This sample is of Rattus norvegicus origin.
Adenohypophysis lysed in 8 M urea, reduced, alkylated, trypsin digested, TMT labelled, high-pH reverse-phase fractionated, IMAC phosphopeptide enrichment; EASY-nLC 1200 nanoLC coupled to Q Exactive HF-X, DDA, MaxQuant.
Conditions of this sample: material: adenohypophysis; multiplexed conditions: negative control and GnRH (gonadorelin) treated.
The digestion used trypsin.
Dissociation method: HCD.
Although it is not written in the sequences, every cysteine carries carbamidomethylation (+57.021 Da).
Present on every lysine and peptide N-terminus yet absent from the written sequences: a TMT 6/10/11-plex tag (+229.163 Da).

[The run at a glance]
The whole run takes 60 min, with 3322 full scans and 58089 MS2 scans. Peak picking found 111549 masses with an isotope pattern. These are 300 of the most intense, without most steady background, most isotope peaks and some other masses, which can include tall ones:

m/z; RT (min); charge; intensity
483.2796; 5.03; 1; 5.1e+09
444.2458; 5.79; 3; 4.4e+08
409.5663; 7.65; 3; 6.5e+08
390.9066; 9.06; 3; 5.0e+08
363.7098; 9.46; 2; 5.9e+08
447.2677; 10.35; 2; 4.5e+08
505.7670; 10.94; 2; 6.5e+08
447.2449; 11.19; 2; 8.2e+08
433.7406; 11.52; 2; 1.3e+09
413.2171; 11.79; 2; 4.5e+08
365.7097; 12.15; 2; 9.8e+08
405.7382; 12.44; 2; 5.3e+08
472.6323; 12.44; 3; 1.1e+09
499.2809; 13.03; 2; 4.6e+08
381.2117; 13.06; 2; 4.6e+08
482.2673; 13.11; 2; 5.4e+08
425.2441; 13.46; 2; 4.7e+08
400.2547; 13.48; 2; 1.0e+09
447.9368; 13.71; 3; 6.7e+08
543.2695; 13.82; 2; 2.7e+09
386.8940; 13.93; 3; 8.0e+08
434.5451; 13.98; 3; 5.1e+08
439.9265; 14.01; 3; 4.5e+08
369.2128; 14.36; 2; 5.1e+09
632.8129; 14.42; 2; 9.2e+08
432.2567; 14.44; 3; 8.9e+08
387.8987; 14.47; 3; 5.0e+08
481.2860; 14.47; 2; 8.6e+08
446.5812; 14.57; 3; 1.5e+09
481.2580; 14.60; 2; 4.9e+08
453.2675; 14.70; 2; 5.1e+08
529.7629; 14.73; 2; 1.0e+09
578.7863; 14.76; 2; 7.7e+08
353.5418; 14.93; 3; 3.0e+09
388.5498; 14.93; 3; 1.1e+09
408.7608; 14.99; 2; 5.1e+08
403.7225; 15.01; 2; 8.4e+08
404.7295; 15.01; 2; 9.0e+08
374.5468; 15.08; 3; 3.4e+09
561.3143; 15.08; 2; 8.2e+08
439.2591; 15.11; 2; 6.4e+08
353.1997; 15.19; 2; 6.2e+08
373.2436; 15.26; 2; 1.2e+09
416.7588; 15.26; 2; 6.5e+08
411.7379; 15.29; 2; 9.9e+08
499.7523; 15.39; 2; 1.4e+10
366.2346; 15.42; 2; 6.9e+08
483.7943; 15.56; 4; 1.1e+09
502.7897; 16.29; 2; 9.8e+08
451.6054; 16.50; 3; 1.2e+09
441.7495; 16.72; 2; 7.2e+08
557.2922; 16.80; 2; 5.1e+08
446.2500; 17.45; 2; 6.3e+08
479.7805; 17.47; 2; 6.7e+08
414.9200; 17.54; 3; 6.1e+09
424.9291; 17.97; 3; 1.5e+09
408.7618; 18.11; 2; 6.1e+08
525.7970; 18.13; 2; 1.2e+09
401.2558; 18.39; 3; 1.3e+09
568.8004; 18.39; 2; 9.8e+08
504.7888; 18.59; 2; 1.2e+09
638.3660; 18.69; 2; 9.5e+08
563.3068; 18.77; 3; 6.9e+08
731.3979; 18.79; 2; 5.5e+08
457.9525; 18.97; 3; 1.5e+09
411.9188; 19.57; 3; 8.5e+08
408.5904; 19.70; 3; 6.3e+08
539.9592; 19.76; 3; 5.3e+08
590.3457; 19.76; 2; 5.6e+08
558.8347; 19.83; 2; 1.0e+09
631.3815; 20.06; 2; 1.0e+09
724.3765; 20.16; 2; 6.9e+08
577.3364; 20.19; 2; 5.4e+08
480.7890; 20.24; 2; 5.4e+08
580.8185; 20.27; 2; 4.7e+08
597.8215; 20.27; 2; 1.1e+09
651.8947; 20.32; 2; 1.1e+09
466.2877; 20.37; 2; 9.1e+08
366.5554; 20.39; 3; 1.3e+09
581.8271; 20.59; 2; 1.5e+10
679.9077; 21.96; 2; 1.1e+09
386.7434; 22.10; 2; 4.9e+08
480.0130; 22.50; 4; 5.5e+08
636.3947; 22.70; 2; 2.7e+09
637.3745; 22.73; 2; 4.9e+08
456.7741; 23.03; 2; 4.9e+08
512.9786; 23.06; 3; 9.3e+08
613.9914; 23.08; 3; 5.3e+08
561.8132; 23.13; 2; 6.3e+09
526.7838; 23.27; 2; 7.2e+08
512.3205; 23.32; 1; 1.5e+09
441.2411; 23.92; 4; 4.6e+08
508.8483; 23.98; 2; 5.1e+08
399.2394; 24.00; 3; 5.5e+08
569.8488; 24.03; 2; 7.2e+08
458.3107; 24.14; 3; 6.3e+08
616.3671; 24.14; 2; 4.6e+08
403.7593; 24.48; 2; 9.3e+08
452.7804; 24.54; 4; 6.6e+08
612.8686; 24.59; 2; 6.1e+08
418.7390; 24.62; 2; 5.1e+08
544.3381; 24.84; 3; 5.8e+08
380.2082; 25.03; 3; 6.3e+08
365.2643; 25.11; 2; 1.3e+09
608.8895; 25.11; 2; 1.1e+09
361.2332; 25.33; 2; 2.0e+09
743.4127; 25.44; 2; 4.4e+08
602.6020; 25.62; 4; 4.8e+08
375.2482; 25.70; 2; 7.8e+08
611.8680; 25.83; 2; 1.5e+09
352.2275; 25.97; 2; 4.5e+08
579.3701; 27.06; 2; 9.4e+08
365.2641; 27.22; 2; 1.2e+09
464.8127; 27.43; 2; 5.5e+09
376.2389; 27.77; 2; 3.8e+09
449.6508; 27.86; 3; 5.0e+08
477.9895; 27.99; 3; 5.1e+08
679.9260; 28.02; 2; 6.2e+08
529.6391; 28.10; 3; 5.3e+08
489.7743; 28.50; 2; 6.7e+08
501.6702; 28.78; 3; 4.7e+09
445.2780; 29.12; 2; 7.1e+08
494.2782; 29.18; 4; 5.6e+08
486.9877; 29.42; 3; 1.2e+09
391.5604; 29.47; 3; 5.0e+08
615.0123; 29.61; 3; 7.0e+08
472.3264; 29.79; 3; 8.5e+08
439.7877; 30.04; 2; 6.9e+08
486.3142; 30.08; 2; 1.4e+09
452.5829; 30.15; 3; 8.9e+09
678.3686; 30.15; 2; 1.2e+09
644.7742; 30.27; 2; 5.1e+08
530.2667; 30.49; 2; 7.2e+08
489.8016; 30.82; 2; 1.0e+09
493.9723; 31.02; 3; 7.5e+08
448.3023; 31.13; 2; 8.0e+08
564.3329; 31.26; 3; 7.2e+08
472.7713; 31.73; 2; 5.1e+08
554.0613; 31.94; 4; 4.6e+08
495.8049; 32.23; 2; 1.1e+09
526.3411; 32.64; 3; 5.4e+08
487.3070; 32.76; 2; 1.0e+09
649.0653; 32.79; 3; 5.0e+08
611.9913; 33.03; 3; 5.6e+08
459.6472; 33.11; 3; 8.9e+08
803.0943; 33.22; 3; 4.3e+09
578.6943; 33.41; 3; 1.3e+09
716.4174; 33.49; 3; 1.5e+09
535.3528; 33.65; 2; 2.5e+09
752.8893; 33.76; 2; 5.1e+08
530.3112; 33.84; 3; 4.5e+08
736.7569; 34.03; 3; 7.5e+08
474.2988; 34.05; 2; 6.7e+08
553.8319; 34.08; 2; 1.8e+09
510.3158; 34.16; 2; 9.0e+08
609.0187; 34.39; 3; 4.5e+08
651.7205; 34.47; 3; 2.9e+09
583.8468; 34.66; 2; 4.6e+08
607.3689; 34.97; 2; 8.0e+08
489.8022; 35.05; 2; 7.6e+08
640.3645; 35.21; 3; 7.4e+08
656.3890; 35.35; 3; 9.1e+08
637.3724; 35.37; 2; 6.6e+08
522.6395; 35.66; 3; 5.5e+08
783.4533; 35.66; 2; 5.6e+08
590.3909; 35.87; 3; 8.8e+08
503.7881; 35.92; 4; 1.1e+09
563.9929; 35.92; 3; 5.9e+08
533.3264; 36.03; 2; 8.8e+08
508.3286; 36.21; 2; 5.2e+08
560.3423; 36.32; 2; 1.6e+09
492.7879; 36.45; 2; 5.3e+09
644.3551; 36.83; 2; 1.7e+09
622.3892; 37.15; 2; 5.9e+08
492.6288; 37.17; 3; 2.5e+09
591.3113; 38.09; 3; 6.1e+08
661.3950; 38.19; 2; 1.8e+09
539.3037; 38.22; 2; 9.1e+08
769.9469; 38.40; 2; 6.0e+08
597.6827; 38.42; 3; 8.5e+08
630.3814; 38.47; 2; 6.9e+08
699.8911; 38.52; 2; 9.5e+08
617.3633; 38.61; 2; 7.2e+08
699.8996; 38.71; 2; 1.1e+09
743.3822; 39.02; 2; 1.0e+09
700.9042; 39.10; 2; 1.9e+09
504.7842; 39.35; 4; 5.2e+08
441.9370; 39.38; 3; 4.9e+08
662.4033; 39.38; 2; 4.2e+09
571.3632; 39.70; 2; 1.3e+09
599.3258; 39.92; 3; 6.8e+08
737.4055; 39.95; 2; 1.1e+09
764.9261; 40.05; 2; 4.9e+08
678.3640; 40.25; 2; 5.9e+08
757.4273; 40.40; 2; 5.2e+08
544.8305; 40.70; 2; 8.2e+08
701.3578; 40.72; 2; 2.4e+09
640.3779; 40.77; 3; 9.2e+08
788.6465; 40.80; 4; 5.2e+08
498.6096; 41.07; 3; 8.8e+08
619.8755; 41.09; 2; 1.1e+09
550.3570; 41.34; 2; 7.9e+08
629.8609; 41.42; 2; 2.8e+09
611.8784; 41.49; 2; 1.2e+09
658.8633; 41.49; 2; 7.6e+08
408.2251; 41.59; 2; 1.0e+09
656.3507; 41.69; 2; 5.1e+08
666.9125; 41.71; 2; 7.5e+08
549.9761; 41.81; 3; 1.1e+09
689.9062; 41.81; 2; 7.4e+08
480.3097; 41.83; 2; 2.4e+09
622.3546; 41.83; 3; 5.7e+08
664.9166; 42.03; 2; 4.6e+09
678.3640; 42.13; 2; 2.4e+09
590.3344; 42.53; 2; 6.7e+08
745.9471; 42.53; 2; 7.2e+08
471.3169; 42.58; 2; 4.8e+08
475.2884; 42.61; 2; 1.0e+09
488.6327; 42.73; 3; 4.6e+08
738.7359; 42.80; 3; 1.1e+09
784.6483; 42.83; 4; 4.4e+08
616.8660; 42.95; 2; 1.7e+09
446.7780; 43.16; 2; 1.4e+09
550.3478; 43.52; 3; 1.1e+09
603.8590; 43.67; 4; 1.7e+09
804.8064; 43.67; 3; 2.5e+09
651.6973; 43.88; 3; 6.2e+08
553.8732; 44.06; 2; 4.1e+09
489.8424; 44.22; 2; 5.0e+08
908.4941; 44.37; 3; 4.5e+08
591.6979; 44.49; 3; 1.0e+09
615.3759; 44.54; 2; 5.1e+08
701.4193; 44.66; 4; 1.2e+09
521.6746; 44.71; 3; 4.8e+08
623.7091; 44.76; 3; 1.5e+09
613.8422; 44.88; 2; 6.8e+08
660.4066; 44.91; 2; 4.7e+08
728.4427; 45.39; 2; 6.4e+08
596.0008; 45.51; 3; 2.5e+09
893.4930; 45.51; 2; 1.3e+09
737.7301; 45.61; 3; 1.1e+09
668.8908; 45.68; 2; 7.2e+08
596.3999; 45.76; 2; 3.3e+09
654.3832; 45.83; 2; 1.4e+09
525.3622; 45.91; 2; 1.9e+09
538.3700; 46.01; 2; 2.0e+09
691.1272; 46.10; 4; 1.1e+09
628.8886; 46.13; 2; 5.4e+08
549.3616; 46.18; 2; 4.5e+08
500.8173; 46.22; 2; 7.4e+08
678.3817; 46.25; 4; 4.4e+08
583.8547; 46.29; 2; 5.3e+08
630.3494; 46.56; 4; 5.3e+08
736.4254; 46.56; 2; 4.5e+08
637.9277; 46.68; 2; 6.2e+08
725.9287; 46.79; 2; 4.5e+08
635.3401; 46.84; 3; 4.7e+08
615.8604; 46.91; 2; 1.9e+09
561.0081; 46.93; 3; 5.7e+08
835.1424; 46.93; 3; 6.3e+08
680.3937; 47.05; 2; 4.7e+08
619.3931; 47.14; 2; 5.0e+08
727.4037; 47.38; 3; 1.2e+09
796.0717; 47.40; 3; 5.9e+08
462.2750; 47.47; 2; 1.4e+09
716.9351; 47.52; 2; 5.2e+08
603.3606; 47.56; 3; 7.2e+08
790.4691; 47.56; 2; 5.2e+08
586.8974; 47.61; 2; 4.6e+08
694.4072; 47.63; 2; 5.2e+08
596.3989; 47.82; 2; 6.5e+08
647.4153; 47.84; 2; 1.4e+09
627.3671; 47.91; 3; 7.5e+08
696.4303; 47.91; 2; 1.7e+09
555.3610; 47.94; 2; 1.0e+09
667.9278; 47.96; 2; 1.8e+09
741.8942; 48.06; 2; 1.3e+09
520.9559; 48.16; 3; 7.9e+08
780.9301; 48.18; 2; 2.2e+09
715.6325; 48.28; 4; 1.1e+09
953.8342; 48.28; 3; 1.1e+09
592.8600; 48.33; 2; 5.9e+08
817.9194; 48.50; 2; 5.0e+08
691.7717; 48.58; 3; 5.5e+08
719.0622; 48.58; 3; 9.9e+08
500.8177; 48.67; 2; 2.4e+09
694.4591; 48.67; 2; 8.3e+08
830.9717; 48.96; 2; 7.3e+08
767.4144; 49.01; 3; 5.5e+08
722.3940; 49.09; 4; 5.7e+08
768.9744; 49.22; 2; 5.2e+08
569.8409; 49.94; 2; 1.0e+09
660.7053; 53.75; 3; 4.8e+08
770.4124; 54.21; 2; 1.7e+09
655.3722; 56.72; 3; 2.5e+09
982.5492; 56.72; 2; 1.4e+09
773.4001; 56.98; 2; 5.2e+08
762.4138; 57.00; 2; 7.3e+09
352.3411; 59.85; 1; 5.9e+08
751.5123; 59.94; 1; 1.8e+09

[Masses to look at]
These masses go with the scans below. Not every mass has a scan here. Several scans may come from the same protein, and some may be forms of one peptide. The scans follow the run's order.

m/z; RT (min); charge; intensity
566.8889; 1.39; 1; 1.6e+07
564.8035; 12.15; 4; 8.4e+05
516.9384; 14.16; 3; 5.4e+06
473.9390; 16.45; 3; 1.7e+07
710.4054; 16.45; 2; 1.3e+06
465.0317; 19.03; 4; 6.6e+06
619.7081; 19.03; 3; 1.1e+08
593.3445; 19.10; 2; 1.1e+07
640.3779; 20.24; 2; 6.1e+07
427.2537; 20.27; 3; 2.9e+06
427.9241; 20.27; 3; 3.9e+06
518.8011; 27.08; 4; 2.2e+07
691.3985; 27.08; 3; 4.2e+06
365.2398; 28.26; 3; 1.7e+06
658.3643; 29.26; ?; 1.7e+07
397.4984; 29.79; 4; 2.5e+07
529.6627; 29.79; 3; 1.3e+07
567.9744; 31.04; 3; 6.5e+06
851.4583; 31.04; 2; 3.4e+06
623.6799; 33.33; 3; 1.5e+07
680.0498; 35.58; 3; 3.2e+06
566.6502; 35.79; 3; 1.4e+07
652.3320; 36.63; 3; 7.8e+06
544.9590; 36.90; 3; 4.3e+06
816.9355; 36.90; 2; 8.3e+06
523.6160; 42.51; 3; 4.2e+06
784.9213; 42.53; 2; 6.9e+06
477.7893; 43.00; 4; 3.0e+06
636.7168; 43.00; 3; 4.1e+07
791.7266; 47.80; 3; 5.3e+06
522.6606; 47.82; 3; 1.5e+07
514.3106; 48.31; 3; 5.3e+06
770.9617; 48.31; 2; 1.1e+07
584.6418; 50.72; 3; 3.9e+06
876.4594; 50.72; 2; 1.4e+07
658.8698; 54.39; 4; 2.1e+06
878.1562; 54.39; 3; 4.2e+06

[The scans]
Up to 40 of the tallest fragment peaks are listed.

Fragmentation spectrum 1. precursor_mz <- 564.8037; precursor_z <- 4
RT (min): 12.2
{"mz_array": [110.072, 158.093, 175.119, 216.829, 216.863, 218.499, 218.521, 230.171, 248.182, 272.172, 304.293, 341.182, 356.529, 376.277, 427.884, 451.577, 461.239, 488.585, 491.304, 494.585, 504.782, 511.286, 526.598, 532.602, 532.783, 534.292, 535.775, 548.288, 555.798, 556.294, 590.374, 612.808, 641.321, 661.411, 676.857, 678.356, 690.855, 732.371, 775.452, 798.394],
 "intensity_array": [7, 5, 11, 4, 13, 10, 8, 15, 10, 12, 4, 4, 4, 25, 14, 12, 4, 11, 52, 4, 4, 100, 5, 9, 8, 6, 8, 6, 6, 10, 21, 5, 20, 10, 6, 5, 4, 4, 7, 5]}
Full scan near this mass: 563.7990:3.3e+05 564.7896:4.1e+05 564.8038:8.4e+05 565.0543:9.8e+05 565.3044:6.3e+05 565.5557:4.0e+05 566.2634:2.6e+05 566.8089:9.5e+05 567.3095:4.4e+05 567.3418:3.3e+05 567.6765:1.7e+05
Marked peaks:
mz,ion
376.277,y1 +K
491.304,y2 +D
590.374,y3 +V
661.411,y4 +A
775.452,y5 +N
678.356,y11^2+
548.288,b7^2+
612.808,b8^2+ +E
641.321,b9^2+ +G
427.884,b9^3+
690.855,b10^2+ +V
494.585,b11^3+ +T
798.394,b12^2+ +N
532.602,b12^3+
732.371,b11-H2O^2+
110.072,immonium H
230.171,whole tag
Interpretation: RYHQSGHEGVTNAVDK, 99%

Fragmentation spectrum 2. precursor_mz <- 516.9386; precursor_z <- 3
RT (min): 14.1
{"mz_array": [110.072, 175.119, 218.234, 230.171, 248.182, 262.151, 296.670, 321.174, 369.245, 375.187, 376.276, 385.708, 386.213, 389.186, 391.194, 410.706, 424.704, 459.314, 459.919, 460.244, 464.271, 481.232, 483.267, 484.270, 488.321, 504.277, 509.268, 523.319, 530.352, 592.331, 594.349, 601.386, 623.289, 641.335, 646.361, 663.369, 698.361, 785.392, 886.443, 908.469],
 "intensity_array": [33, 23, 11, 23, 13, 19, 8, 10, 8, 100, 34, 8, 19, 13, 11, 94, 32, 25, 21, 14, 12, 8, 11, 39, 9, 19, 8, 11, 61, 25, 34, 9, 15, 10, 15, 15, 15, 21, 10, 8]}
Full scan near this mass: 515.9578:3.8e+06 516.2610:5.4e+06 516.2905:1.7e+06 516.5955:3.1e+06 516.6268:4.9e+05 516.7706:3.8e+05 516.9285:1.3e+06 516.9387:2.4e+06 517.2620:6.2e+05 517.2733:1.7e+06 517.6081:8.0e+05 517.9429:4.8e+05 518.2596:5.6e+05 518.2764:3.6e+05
Marked peaks:
mz,ion
175.119,y1 +R
262.151,y2 +S
391.194,y3 +E
504.277,y4 +L
641.335,y5 +H
321.174,y5^2+
698.361,y6 +G
785.392,y7 +S
886.443,y8 +T
464.271,b2 +AY
592.331,b3 +Q
663.369,b4 +A
908.469,b7 +TSG
110.072,immonium H
230.171,whole tag
Interpretation: AYQATSGHLESR, 99%

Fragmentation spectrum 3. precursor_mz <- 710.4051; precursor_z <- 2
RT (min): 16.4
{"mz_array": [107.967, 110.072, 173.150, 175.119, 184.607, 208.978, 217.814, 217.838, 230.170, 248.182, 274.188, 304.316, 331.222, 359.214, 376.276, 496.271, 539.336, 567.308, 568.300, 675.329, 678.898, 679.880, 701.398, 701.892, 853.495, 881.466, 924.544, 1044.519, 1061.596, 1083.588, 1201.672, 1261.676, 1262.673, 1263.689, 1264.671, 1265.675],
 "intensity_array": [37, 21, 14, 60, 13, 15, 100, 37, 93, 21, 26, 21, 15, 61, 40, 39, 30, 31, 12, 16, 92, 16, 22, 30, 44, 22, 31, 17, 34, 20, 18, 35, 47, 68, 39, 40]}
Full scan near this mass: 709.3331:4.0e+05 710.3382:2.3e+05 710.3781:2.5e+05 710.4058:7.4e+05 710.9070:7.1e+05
Marked peaks:
mz,ion
376.276,y1 +K
539.336,y2 +Y
853.495,y5 +SNI
924.544,y6 +A
1061.596,y7 +H
359.214,b1 +E
496.271,b2 +H
567.308,b3 +A
881.466,b6 +SNI
1044.519,b7 +Y
331.222,a1
701.398,p-H2O^2+
701.892,p-NH3^2+
110.072,immonium H
230.170,whole tag
Interpretation: EHASNIYK, 99%

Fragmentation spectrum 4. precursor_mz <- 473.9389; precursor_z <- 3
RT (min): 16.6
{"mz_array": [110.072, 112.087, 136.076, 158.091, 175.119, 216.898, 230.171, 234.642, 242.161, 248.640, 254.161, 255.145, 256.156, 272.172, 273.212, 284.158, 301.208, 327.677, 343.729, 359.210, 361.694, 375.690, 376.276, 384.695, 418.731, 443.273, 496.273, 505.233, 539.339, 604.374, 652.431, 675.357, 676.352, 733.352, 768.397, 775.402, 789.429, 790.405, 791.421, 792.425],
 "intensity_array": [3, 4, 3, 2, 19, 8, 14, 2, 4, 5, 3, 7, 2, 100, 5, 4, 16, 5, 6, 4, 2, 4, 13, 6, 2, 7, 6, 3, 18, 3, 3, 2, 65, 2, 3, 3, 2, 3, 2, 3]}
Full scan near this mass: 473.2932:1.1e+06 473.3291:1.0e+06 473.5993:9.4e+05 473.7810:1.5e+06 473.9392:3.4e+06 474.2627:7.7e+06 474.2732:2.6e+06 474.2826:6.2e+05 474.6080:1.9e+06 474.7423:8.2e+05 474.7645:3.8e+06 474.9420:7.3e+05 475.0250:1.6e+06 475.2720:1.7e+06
The same neutral mass as scan 3, in a different charge state and at about the same time. Shared peaks include scan 3's b1, b2, y1 and y2.
Marked peaks:
mz,ion
376.276,y1 +K
539.339,y2 +Y
652.431,y3 +I
359.210,b1 +E
496.273,b2 +H
248.640,b2^2+
284.158,b3^2+ +A
327.677,b4^2+ +S
384.695,b5^2+ +N
375.690,b5-H2O^2+
110.072,immonium H
136.076,immonium Y
230.171,whole tag
Interpretation: EHASNIYK, 99%

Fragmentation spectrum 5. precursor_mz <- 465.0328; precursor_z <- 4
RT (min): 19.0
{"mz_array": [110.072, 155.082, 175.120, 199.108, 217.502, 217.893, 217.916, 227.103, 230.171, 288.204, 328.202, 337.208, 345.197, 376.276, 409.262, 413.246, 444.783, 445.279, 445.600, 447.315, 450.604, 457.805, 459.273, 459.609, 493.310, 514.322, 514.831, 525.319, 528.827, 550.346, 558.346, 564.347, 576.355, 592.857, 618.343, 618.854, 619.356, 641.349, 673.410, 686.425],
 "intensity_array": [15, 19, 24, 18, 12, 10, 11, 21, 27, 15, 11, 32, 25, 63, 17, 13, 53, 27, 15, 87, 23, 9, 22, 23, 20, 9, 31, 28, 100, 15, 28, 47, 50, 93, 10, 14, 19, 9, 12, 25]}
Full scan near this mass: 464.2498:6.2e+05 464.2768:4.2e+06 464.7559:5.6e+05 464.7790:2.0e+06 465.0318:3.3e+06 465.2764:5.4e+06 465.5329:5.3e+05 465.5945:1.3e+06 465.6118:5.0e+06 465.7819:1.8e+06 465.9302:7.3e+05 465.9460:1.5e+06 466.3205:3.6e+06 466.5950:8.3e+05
Marked peaks:
mz,ion
376.276,y1 +K
447.315,y2 +A
576.355,y3 +E
673.410,y4 +P
337.208,y4^2+
409.262,b3^2+ +KTE
444.783,b4^2+ +A
493.310,b5^2+ +P
528.827,b6^2+ +A
564.347,b7^2+ +A
592.857,b8^2+ +G
558.346,y3-H2O
328.202,y4-H2O^2+
155.082,internal GP
199.108,internal PE-CO
227.103,internal PE
230.171,whole tag
Interpretation: KTEAPAAGPEAK, 99%

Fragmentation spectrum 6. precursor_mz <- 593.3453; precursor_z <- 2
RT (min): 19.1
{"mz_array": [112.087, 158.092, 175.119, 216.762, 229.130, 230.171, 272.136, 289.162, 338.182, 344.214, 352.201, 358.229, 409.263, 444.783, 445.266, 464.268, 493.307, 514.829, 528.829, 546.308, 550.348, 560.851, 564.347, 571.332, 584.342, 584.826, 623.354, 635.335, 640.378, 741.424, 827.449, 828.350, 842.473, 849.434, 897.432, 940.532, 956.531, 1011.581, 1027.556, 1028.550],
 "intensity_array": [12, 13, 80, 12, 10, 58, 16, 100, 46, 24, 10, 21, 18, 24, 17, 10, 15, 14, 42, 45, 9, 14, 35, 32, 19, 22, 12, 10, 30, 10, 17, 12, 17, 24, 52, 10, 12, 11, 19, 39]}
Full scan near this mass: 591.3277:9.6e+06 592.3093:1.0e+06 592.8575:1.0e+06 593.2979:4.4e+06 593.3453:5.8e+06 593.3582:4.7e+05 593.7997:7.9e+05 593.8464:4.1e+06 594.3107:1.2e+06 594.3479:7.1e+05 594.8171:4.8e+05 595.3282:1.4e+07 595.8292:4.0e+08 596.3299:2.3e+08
Marked peaks:
mz,ion
175.119,y1 +R
640.378,y6
741.424,y7 +T
842.473,y8 +T
344.214,b1 +N
445.266,b2 +T
546.308,b3 +T
827.449,b6 +PPS
940.532,b7 +L
158.092,y1-NH3
229.130,y2-NH3
623.354,y6-NH3
584.342,p-H2O^2+
584.826,p-NH3^2+
112.087,immonium R-NH3
230.171,whole tag
Interpretation: NTTPPSLAR, 99%

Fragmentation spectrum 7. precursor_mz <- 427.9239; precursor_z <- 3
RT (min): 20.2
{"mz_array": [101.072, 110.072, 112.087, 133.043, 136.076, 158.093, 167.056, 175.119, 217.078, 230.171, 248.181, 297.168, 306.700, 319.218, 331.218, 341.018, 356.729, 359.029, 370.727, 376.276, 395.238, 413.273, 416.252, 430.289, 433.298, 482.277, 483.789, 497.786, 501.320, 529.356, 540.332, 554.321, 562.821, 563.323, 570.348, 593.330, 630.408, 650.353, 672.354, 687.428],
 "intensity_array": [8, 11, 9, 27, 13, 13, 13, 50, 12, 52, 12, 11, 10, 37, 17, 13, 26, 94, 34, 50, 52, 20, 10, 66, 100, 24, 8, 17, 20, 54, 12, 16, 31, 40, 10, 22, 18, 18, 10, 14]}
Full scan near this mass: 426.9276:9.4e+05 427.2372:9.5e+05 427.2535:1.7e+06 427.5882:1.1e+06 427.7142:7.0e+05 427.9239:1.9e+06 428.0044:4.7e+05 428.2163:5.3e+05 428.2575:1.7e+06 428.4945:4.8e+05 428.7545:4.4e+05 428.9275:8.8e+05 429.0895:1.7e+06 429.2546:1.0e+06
Marked peaks:
mz,ion
376.276,y1 +K
433.298,y2 +G
593.330,y3 +C
297.168,y3^2+
650.353,y4 +G
331.218,b1 +T
430.289,b2 +V
529.356,b3 +V
630.408,b4 +T
687.428,b5 +G
133.043,immonium C(cam)
230.171,whole tag
Interpretation: TVVTGCGK selected as M+2, 99%

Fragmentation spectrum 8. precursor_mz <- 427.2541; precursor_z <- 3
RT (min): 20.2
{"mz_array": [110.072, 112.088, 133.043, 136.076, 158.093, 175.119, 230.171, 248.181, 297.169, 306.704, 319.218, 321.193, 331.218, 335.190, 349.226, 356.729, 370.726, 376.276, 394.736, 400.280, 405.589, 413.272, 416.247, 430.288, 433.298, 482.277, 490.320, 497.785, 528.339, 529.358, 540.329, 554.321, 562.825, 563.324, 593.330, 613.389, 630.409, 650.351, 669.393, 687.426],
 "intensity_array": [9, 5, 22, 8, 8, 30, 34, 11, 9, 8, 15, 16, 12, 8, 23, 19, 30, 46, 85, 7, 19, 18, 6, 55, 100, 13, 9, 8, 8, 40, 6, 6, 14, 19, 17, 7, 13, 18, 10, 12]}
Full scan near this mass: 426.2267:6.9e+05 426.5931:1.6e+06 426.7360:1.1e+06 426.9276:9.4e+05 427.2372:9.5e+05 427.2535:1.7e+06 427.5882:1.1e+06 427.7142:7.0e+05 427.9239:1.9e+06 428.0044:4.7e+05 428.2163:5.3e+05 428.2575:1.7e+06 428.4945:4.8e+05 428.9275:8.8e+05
Marked peaks:
mz,ion
376.276,y1 +K
433.298,y2 +G
593.330,y3 +C
297.169,y3^2+
650.351,y4 +G
331.218,b1 +T
430.288,b2 +V
529.358,b3 +V
630.409,b4 +T
687.426,b5 +G
133.043,immonium C(cam)
230.171,whole tag
Interpretation: TVVTGCGK, 99%

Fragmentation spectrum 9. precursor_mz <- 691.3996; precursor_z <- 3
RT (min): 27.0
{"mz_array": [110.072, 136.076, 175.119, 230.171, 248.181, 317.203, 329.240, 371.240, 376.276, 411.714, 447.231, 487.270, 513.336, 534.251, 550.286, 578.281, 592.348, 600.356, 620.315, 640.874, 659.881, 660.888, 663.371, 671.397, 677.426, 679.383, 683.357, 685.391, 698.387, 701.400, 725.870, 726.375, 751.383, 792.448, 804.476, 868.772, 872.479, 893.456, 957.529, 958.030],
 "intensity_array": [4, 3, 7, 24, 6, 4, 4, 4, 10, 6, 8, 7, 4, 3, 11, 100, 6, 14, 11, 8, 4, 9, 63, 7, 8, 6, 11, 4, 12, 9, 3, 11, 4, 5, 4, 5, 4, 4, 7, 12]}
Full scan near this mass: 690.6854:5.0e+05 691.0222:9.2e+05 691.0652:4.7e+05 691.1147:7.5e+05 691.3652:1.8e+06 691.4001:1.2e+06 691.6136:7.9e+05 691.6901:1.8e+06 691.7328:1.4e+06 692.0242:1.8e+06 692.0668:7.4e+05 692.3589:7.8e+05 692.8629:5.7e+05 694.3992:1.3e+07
Marked peaks:
mz,ion
376.276,y1 +K
677.426,y4 +VMA
792.448,y5 +D
701.400,y8^2+ +KHD
872.479,y11^2+ +IND
329.240,b1 +V
671.397,b4 +IND
640.874,b7^2+ +KHD
698.387,b8^2+ +D
685.391,p-H2O^3+
110.072,immonium H
230.171,whole tag
Interpretation: VINDKHDDVMAK, 90%

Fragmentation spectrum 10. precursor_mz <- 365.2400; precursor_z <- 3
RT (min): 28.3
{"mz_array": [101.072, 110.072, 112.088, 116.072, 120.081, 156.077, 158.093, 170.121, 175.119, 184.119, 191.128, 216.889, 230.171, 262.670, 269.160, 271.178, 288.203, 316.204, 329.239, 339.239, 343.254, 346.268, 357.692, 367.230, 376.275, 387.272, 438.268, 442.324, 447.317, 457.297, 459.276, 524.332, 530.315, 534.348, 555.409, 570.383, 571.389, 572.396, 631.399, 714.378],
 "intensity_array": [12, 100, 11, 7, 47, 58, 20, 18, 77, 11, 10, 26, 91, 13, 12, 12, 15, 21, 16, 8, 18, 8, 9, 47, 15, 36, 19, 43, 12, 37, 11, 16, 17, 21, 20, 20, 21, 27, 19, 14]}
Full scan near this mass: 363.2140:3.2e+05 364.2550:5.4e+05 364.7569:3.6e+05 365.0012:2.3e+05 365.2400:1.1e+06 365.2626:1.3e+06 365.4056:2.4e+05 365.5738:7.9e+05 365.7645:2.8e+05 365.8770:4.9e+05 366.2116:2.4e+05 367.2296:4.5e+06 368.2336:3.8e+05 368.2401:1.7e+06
Marked peaks:
mz,ion
175.119,y1 +R
288.203,y2 +L
387.272,y3 +V
524.332,y4 +H
262.670,y4^2+
329.239,b1 +V
457.297,b2 +Q
570.383,b3 +L
158.093,y1-NH3
271.178,y2-NH3
101.072,immonium Q
110.072,immonium H
112.088,immonium R-NH3
230.171,whole tag
Interpretation: VQLHVLR, 99%

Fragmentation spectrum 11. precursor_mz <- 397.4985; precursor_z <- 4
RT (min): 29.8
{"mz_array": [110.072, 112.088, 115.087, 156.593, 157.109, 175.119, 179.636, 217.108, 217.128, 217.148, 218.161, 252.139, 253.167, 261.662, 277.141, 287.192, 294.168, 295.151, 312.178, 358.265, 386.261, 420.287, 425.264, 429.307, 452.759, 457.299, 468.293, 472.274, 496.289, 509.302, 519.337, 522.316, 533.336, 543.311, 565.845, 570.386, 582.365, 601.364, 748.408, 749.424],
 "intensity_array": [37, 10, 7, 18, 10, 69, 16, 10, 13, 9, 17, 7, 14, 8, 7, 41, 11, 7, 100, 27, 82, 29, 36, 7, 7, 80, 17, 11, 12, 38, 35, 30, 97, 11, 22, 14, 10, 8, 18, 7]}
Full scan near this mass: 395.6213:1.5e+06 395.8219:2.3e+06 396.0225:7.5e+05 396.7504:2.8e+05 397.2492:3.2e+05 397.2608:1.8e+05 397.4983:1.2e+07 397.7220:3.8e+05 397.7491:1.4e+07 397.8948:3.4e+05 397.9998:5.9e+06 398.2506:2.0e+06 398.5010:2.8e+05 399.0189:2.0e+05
Marked peaks:
mz,ion
175.119,y1 +R
312.178,y2 +H
156.593,y2^2+
425.264,y3 +L
522.316,y4 +P
261.662,y4^2+
748.408,y6 +PE
452.759,y7^2+ +R
509.302,y8^2+ +L
565.845,y9^2+ +L
601.364,y10^2+ +A
287.192,b1 +G
386.261,b2 +V
457.299,b3 +A
570.386,b4 +L
420.287,b6^2+ +LR
533.336,b8^2+ +PE
157.109,y1-H2O
294.168,y2-H2O
295.151,y2-NH3
358.265,a2
429.307,a3
496.289,internal LRPE
110.072,immonium H
112.088,immonium R-NH3
Interpretation: GVALLRPEPLHR, 99%

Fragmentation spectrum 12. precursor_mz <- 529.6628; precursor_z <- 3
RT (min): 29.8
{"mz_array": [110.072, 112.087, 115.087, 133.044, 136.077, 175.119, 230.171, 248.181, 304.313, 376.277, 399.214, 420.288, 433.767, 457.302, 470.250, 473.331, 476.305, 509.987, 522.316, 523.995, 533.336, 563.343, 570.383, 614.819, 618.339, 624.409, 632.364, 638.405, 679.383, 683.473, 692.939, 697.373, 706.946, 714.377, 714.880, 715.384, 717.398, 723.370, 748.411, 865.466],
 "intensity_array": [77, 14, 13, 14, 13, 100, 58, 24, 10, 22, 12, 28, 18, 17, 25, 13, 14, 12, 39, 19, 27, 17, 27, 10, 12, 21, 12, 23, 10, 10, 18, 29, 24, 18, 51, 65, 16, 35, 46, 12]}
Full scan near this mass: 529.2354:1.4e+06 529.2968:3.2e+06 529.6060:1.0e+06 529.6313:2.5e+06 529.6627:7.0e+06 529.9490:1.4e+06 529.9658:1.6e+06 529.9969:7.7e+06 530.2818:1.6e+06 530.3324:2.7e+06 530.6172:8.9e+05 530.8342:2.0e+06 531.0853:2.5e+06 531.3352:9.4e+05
The same neutral mass as scan 11, in a different charge state and at about the same time. Shared peaks include scan 11's b3, b4, b6^2+, b8^2+, y1, y4 and y6.
Marked peaks:
mz,ion
175.119,y1 +R
522.316,y4 +PLH
748.411,y6 +PE
457.302,b3 +GVA
570.383,b4 +L
683.473,b5 +L
420.288,b6^2+ +R
533.336,b8^2+ +PE
638.405,b10^2+ +PL
110.072,immonium H
112.087,immonium R-NH3
230.171,whole tag
Interpretation: GVALLRPEPLHR, 99%

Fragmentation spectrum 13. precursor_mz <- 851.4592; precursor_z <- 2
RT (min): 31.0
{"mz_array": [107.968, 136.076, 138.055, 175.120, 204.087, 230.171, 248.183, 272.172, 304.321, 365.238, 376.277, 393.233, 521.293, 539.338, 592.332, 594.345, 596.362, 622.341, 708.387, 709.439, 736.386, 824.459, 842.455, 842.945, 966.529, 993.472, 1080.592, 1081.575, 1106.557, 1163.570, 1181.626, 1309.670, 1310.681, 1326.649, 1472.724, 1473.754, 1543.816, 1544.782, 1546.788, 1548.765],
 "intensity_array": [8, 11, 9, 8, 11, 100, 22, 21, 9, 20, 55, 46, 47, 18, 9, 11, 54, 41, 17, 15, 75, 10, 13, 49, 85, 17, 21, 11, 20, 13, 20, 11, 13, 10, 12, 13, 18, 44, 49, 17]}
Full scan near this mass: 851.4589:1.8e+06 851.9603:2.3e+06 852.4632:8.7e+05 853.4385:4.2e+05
Marked peaks:
mz,ion
376.277,y1 +K
539.338,y2 +Y
596.362,y3 +G
709.439,y4 +I
966.529,y6 +PC
1080.592,y7 +N
1181.626,y8 +T
1309.670,y9 +Q
393.233,b1 +Y
521.293,b2 +Q
622.341,b3 +T
736.386,b4 +N
993.472,b6 +PC
1106.557,b7 +I
1163.570,b8 +G
1326.649,b9 +Y
365.238,a1
594.345,a3
708.387,a4
842.455,p-H2O^2+
842.945,p-NH3^2+
136.076,immonium Y
230.171,whole tag
1310.681,y9 13C
Interpretation: YQTNPCIGYK, 99%

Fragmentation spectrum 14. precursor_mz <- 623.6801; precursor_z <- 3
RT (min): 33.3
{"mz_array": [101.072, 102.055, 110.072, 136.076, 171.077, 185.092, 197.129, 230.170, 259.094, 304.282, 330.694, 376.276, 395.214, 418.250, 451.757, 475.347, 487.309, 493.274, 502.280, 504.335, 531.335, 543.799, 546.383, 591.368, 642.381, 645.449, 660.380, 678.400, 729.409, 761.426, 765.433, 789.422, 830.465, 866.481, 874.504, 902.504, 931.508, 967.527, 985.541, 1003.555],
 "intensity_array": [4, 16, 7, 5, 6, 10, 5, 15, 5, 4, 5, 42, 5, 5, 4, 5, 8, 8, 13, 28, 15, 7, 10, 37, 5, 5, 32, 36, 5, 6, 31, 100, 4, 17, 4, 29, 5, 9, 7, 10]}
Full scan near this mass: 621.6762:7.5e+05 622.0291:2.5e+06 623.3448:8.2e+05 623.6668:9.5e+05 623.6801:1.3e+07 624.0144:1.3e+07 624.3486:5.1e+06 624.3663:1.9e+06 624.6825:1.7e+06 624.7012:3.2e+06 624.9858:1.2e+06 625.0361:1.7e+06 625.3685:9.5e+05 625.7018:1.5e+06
Marked peaks:
mz,ion
376.276,y1 +K
504.335,y2 +Q
591.368,y3 +S
678.400,y4 +S
765.433,y5 +S
866.481,y6 +T
967.527,y7 +T
418.250,b2 +ST
531.335,b3 +I
660.380,b4 +E
789.422,b5 +E
902.504,b6 +I
1003.555,b7 +T
487.309,y2-NH3
985.541,b7-H2O
761.426,a5
259.094,internal EE
101.072,immonium Q
102.055,immonium E
230.170,whole tag
Interpretation: STIEEITTSSSQK, 99%

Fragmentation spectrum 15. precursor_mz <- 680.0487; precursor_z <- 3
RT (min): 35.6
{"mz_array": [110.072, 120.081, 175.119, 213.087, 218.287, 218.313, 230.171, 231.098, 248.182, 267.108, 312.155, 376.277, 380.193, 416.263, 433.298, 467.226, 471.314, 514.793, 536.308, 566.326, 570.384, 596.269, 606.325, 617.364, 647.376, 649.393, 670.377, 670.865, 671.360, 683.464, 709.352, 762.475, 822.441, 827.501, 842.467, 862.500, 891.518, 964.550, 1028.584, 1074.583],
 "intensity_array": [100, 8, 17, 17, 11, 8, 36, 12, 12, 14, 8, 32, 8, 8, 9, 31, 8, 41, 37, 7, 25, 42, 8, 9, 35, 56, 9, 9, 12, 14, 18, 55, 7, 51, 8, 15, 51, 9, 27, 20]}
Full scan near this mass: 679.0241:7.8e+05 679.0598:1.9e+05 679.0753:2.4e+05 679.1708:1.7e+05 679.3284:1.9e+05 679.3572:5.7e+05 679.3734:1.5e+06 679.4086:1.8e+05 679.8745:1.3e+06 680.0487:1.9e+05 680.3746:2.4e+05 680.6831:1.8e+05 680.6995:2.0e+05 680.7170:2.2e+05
Marked peaks: none
Interpretation: no reliable match

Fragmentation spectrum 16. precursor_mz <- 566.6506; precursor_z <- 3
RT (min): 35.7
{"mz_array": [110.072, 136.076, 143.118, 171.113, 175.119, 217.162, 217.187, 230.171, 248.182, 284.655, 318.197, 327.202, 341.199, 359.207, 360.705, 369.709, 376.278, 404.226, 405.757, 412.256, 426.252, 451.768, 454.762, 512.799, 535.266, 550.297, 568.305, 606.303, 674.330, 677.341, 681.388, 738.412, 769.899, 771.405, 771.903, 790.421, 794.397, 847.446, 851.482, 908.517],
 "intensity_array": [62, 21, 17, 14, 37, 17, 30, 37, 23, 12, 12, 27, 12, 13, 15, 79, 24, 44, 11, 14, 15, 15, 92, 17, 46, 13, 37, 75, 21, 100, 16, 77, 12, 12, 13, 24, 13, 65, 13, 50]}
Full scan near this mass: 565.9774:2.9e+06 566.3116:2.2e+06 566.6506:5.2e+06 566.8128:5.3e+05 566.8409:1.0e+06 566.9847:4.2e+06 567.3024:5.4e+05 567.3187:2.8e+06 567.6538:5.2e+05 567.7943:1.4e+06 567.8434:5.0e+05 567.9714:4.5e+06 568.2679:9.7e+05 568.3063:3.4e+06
Marked peaks:
mz,ion
175.119,y1 +R
404.226,y4 +GTA
535.266,y5 +M
606.303,y6 +A
677.341,y7 +A
790.421,y8 +L
847.446,y9 +G
568.305,b4
284.655,b4^2+
681.388,b5 +L
341.199,b5^2+
738.412,b6 +G
369.709,b6^2+
426.252,b7^2+ +L
908.517,b8 +G
454.762,b8^2+
550.297,b4-H2O
360.705,b6-H2O^2+
143.118,internal LG-CO
171.113,internal LG
110.072,immonium H
230.171,whole tag
Interpretation: HGGSLGLGLAAMGTAR, 99%

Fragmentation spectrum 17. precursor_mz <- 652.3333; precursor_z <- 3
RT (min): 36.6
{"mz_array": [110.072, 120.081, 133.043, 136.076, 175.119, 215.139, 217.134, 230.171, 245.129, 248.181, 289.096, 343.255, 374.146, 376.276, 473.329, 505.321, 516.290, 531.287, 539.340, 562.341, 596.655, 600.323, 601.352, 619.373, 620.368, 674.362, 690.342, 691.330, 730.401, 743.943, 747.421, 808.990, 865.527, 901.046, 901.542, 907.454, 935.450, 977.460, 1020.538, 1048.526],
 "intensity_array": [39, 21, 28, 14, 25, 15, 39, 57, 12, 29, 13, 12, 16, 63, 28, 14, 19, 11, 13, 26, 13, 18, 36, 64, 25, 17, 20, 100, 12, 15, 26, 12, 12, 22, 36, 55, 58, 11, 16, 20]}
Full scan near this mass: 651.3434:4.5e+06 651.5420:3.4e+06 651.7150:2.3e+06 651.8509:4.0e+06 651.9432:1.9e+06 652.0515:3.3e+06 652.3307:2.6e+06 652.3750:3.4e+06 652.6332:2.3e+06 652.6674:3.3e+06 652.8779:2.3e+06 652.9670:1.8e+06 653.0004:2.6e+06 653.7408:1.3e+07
Marked peaks:
mz,ion
376.276,y1 +K
505.321,y2 +E
562.341,y3 +G
747.421,y5 +QG
907.454,y6 +C
1020.538,y7 +I
691.330,b4
935.450,b6 +PF
1048.526,b7 +I
601.352,y4-H2O
730.401,y5-NH3
217.134,internal PF-CO
245.129,internal PF
289.096,internal CQ
120.081,immonium F
133.043,immonium C(cam)
230.171,whole tag
Interpretation: VDSCPFICQGGEK, 99%

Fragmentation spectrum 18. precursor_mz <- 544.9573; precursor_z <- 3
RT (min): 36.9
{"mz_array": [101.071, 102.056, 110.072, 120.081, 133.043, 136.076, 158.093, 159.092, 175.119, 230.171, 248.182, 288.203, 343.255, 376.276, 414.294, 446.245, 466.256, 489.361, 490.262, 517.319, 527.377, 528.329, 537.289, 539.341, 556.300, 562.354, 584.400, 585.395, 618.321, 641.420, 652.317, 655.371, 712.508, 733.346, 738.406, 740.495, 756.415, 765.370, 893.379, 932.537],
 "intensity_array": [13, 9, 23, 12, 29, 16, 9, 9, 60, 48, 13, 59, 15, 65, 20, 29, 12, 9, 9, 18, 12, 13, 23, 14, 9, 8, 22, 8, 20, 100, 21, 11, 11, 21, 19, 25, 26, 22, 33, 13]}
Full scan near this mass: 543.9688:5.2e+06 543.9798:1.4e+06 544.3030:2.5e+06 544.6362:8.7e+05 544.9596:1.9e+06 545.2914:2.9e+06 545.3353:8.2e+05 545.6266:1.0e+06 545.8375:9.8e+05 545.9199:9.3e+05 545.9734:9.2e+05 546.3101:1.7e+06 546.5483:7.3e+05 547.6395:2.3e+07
Marked peaks:
mz,ion
175.119,y1 +R
288.203,y2 +I
490.262,y4 +SD
618.321,y5 +Q
733.346,y6 +D
893.379,y7 +C
343.255,b1 +I
414.294,b2 +A
527.377,b3 +L
584.400,b4 +G
641.420,b5 +G
740.495,b6 +V
158.093,y1-NH3
101.071,immonium Q
133.043,immonium C(cam)
230.171,whole tag
Interpretation: IALGGVCDQSDIR, 99%

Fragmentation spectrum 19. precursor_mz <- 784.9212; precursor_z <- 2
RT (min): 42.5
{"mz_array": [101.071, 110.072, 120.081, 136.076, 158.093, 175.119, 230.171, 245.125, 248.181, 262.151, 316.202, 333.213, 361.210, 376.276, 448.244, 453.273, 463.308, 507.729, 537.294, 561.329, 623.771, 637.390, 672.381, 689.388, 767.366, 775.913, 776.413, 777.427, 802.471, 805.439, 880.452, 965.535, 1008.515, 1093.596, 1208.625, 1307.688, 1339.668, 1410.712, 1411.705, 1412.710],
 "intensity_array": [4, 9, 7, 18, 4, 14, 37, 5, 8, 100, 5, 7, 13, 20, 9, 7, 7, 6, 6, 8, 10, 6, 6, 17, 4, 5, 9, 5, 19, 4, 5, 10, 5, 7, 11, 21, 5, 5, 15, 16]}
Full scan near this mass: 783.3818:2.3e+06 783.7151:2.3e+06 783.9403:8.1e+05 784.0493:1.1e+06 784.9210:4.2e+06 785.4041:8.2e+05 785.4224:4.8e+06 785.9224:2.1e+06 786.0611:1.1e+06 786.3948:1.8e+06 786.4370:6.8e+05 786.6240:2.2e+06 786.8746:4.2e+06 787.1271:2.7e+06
Marked peaks:
mz,ion
175.119,y1 +R
262.151,y2 +S
767.366,y6
880.452,y7 +L
1008.515,y8 +Q
1208.625,y10 +SL
361.210,b1 +M
448.244,b2 +S
561.329,b3 +L
689.388,b4 +Q
802.471,b5 +L
965.535,b6 +Y
1093.596,b7 +Q
1307.688,b9 +VD
158.093,y1-NH3
245.125,y2-NH3
333.213,a1
775.913,p-H2O^2+
776.413,p-NH3^2+
101.071,immonium Q
136.076,immonium Y
230.171,whole tag
Interpretation: MSLQLYQVDSR, 99%

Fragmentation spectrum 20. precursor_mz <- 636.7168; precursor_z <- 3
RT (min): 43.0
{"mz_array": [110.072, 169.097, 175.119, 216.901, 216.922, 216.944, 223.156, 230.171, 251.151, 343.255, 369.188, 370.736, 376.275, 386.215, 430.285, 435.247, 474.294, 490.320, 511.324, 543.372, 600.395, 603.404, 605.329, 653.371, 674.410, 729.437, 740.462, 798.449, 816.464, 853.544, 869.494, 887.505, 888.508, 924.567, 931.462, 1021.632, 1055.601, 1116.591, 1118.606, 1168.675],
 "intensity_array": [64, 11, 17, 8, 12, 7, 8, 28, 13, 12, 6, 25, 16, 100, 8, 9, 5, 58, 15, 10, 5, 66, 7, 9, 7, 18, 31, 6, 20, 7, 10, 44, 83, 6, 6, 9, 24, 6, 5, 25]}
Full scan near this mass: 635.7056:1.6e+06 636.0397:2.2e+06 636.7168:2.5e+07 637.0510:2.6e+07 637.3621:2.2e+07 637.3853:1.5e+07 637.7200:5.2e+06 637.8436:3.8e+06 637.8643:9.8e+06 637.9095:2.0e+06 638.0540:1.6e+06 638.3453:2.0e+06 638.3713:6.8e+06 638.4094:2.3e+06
Marked peaks:
mz,ion
376.275,y1 +K
490.320,y2 +N
603.404,y3 +L
740.462,y4 +H
370.736,y4^2+
853.544,y5 +L
924.567,y6 +A
1021.632,y7 +P
511.324,y7^2+
430.285,b2 +SL
543.372,b3 +L
600.395,b4 +G
729.437,b5 +E
816.464,b6 +S
887.505,b7 +A
1055.601,b9 +PA
1168.675,b10 +L
653.371,b11^2+ +H
798.449,b6-H2O
869.494,b7-H2O
169.097,internal AP
223.156,internal LH-CO
251.151,internal LH
110.072,immonium H
230.171,whole tag
Interpretation: SLLGESAPALHLNK, 99%

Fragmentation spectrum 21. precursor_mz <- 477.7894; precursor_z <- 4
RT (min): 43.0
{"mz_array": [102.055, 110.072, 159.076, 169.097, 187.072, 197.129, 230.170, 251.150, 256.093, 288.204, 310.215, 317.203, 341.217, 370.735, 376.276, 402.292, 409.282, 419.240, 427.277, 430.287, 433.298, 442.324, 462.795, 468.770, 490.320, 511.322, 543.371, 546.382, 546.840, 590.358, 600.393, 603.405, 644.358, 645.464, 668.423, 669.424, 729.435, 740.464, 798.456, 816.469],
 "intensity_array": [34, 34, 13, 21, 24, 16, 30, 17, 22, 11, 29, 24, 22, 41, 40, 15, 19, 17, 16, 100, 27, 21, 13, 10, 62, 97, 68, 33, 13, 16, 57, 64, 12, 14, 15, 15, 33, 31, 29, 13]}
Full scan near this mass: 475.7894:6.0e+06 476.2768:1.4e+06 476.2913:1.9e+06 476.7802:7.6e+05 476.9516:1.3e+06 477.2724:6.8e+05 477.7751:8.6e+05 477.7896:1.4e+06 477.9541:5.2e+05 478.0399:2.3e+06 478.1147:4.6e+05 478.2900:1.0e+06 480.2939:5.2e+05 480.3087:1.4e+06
Same neutral mass as scan 20, at another charge and at about the same time. Shared peaks include scan 20's b5, b6, y1, y2, y3, y4, y4^2+ and y7^2+.
Marked peaks:
mz,ion
376.276,y1 +K
490.320,y2 +N
603.405,y3 +L
740.464,y4 +H
370.735,y4^2+
427.277,y5^2+ +L
462.795,y6^2+ +A
511.322,y7^2+ +P
341.217,y7^3+
546.840,y8^2+ +A
590.358,y9^2+ +S
317.203,b1 +S
430.287,b2 +L
543.371,b3 +L
600.393,b4 +G
729.435,b5 +E
816.469,b6 +S
798.456,b6-H2O
402.292,a2
159.076,internal SA
169.097,internal AP
187.072,internal GE
251.150,internal LH
419.240,internal PALH
102.055,immonium E
110.072,immonium H
230.170,whole tag
Interpretation: SLLGESAPALHLNK, 99%

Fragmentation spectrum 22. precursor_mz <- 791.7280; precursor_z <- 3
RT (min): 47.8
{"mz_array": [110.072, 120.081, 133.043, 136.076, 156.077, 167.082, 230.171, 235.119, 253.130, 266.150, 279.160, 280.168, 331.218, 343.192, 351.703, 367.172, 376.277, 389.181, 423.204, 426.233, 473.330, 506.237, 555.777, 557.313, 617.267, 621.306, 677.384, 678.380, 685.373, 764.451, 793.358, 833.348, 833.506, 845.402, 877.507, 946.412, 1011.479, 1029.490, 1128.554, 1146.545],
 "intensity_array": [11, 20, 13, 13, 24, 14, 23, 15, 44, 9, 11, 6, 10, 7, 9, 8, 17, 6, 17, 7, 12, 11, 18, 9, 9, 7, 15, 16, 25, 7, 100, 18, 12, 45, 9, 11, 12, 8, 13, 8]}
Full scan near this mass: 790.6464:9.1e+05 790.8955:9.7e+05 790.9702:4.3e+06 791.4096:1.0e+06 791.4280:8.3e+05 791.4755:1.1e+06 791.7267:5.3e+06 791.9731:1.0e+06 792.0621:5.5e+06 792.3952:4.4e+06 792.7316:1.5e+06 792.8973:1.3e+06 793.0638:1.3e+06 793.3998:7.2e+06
Marked peaks:
mz,ion
156.077,y1 +H
253.130,y2 +P
367.172,y3 +N
617.267,y5 +SY
833.348,y7 +SE
1146.545,y10 +SLL
331.218,b1 +T
557.313,b3 +PE
685.373,b4 +Q
845.402,b5 +C
1029.490,b7 +PS
1128.554,b8 +V
235.119,y2-H2O
1011.479,b7-H2O
110.072,immonium H
133.043,immonium C(cam)
136.076,immonium Y
230.171,whole tag
Interpretation: TPEQCPSVVSLLSESYNPH, 99%

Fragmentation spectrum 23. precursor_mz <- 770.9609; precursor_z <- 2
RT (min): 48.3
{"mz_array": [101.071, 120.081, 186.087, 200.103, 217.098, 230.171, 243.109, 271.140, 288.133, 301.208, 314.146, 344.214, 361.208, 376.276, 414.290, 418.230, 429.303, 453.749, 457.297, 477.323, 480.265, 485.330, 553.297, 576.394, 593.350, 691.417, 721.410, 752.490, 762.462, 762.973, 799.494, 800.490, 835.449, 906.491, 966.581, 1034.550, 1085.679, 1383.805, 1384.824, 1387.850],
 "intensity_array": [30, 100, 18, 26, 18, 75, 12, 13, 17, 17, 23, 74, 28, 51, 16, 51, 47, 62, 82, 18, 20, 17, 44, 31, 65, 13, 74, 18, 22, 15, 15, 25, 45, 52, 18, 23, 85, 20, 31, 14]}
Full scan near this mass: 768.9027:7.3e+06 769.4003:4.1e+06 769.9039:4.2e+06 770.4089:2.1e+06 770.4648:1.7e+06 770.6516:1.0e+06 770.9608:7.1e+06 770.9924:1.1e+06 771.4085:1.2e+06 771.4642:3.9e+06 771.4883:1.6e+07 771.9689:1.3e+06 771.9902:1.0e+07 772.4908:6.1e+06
Marked peaks:
mz,ion
376.276,y1 +K
301.208,b1 +A
414.290,b2 +L
485.330,b3 +A
906.491,b6-H2O
1034.550,b7-H2O
762.462,p-NH3^2+
101.071,immonium Q
120.081,immonium F
230.171,whole tag
Interpretation: ALAYFEQLK, 98%

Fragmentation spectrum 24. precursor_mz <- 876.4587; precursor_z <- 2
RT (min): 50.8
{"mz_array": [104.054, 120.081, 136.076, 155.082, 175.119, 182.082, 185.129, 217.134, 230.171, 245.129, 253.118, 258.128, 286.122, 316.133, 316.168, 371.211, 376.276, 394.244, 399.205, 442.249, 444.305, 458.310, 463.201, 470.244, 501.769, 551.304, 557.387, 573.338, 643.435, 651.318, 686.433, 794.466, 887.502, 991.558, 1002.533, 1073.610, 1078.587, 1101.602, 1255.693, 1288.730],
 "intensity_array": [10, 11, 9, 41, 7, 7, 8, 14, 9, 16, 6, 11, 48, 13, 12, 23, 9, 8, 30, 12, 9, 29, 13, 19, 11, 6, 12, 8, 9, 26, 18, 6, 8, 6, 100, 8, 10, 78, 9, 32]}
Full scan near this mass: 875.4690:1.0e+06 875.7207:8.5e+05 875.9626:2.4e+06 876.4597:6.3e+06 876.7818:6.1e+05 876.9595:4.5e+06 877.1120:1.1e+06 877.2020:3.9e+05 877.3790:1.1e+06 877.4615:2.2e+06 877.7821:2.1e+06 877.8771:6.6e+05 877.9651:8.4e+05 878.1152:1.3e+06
Marked peaks:
mz,ion
182.082,y1 +Y
253.118,y2 +A
651.318,y6
444.305,b2 +TI
557.387,b3 +L
686.433,b4 +E
887.502,b6 +SN
1002.533,b7 +D
1101.602,b8 +V
1255.693,b10 +PG
1073.610,a8
155.082,internal PG
185.129,internal LA
286.122,internal PGM
316.168,internal MLA
399.205,internal PGML
470.244,internal PGMLA
104.054,immonium M
136.076,immonium Y
230.171,whole tag
Interpretation: TILESNDVPGMLAY, 99%

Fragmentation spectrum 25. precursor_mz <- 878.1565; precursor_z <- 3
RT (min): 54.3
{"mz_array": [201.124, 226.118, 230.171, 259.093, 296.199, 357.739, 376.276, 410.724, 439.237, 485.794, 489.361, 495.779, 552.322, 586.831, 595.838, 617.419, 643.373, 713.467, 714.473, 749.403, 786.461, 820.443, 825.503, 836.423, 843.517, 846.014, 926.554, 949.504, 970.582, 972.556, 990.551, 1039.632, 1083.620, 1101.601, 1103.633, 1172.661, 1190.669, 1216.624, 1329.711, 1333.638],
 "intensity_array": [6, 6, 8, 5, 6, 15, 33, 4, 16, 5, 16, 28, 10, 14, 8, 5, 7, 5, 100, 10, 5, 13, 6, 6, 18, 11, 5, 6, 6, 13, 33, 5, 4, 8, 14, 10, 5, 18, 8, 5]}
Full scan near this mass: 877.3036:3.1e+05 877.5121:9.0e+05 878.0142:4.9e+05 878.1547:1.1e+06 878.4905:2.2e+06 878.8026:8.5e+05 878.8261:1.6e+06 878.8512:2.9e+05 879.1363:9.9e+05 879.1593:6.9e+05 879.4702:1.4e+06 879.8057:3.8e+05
Marked peaks:
mz,ion
376.276,y1 +K
489.361,y2 +L
617.419,y3 +Q
714.473,y4 +P
357.739,y4^2+
843.517,y5 +E
972.556,y6 +E
1101.601,y7 +E
1216.624,y8 +D
1329.711,y9 +L
749.403,b5
820.443,b6 +A
990.551,b8 +GI
1103.633,b9 +I
1190.669,b10 +S
825.503,y5-H2O
926.554,b8-CH4SO
1039.632,b9-CH4SO
1172.661,b10-H2O
201.124,internal IS
226.118,internal PQ
259.093,internal EE
230.171,whole tag
Interpretation: M[Oxidation]ITSAAGIISLLDEEEPQLK, 99%

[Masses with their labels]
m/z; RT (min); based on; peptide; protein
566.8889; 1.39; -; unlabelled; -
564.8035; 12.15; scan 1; RYHQSGHEGVTNAVDK; Cd151
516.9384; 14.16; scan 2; AYQATSGHLESR; Map4
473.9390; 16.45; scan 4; EHASNIYK; Cd151
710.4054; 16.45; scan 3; EHASNIYK; Cd151
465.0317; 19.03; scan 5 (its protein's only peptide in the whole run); KTEAPAAGPEAK; Basp1 (rests on one peptide)
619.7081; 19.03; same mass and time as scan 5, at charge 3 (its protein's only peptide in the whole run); KTEAPAAGPEAK; Basp1 (rests on one peptide)
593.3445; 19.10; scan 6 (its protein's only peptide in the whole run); NTTPPSLAR; Zc2hc1a (rests on one peptide)
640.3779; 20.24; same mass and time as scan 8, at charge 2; TVVTGCGK; Cd151
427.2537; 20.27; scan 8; TVVTGCGK; Cd151
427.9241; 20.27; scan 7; TVVTGCGK selected as M+2; Cd151
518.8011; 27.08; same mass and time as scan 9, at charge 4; VINDKHDDVMAK; Psmd1
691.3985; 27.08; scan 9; VINDKHDDVMAK; Psmd1
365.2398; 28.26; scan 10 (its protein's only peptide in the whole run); VQLHVLR; Pm20d1 (rests on one peptide)
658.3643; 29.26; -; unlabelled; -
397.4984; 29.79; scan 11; GVALLRPEPLHR; Abhd16a
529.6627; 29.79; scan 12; GVALLRPEPLHR; Abhd16a
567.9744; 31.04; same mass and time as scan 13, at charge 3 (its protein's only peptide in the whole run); YQTNPCIGYK; Integrin beta (A6IRK0) (rests on one peptide)
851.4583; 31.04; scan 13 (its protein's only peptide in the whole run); YQTNPCIGYK; Integrin beta (A6IRK0) (rests on one peptide)
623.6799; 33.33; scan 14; STIEEITTSSSQK; Ina
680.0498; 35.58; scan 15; unlabelled; -
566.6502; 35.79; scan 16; HGGSLGLGLAAMGTAR; Psmd1
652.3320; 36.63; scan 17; VDSCPFICQGGEK; Map4
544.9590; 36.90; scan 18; IALGGVCDQSDIR; Lonp2
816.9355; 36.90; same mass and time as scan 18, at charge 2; IALGGVCDQSDIR; Lonp2
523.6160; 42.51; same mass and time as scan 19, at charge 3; MSLQLYQVDSR; Prkaa1
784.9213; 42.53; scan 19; MSLQLYQVDSR; Prkaa1
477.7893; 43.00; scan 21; SLLGESAPALHLNK; Agfg1
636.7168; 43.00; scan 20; SLLGESAPALHLNK; Agfg1
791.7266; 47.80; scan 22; TPEQCPSVVSLLSESYNPH; Psmd1
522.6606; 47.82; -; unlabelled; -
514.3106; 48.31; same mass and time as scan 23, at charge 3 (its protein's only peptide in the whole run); ALAYFEQLK; Xpot (rests on one peptide)
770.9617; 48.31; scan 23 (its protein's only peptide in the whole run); ALAYFEQLK; Xpot (rests on one peptide)
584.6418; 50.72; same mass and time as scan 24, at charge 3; TILESNDVPGMLAY; Psmd1
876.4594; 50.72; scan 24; TILESNDVPGMLAY; Psmd1
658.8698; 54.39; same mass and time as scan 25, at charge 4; M[Oxidation]ITSAAGIISLLDEEEPQLK; Psmd1
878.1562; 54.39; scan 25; M[Oxidation]ITSAAGIISLLDEEEPQLK; Psmd1

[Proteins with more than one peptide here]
- Scans 1, 3, 4, 7 and 8: 3 peptides of CD151 antigen (Cd151, Q9QZA6). These scans cover residues 133-148, 187-194 and 196-203 of its 253 residues.
- Scans 2 and 17: 2 peptides of Microtubule-associated protein (Map4, A0A8I5ZRQ1). These scans cover residues 100-111 and 448-460 of its 904 residues.
- Scans 9, 16, 22, 24 and 25: 5 peptides of 26S proteasome non-ATPase regulatory subunit 1 (Psmd1, O88761). These scans cover residues 1-20, 166-179, 475-490, 629-647 and 716-727 of its 953 residues.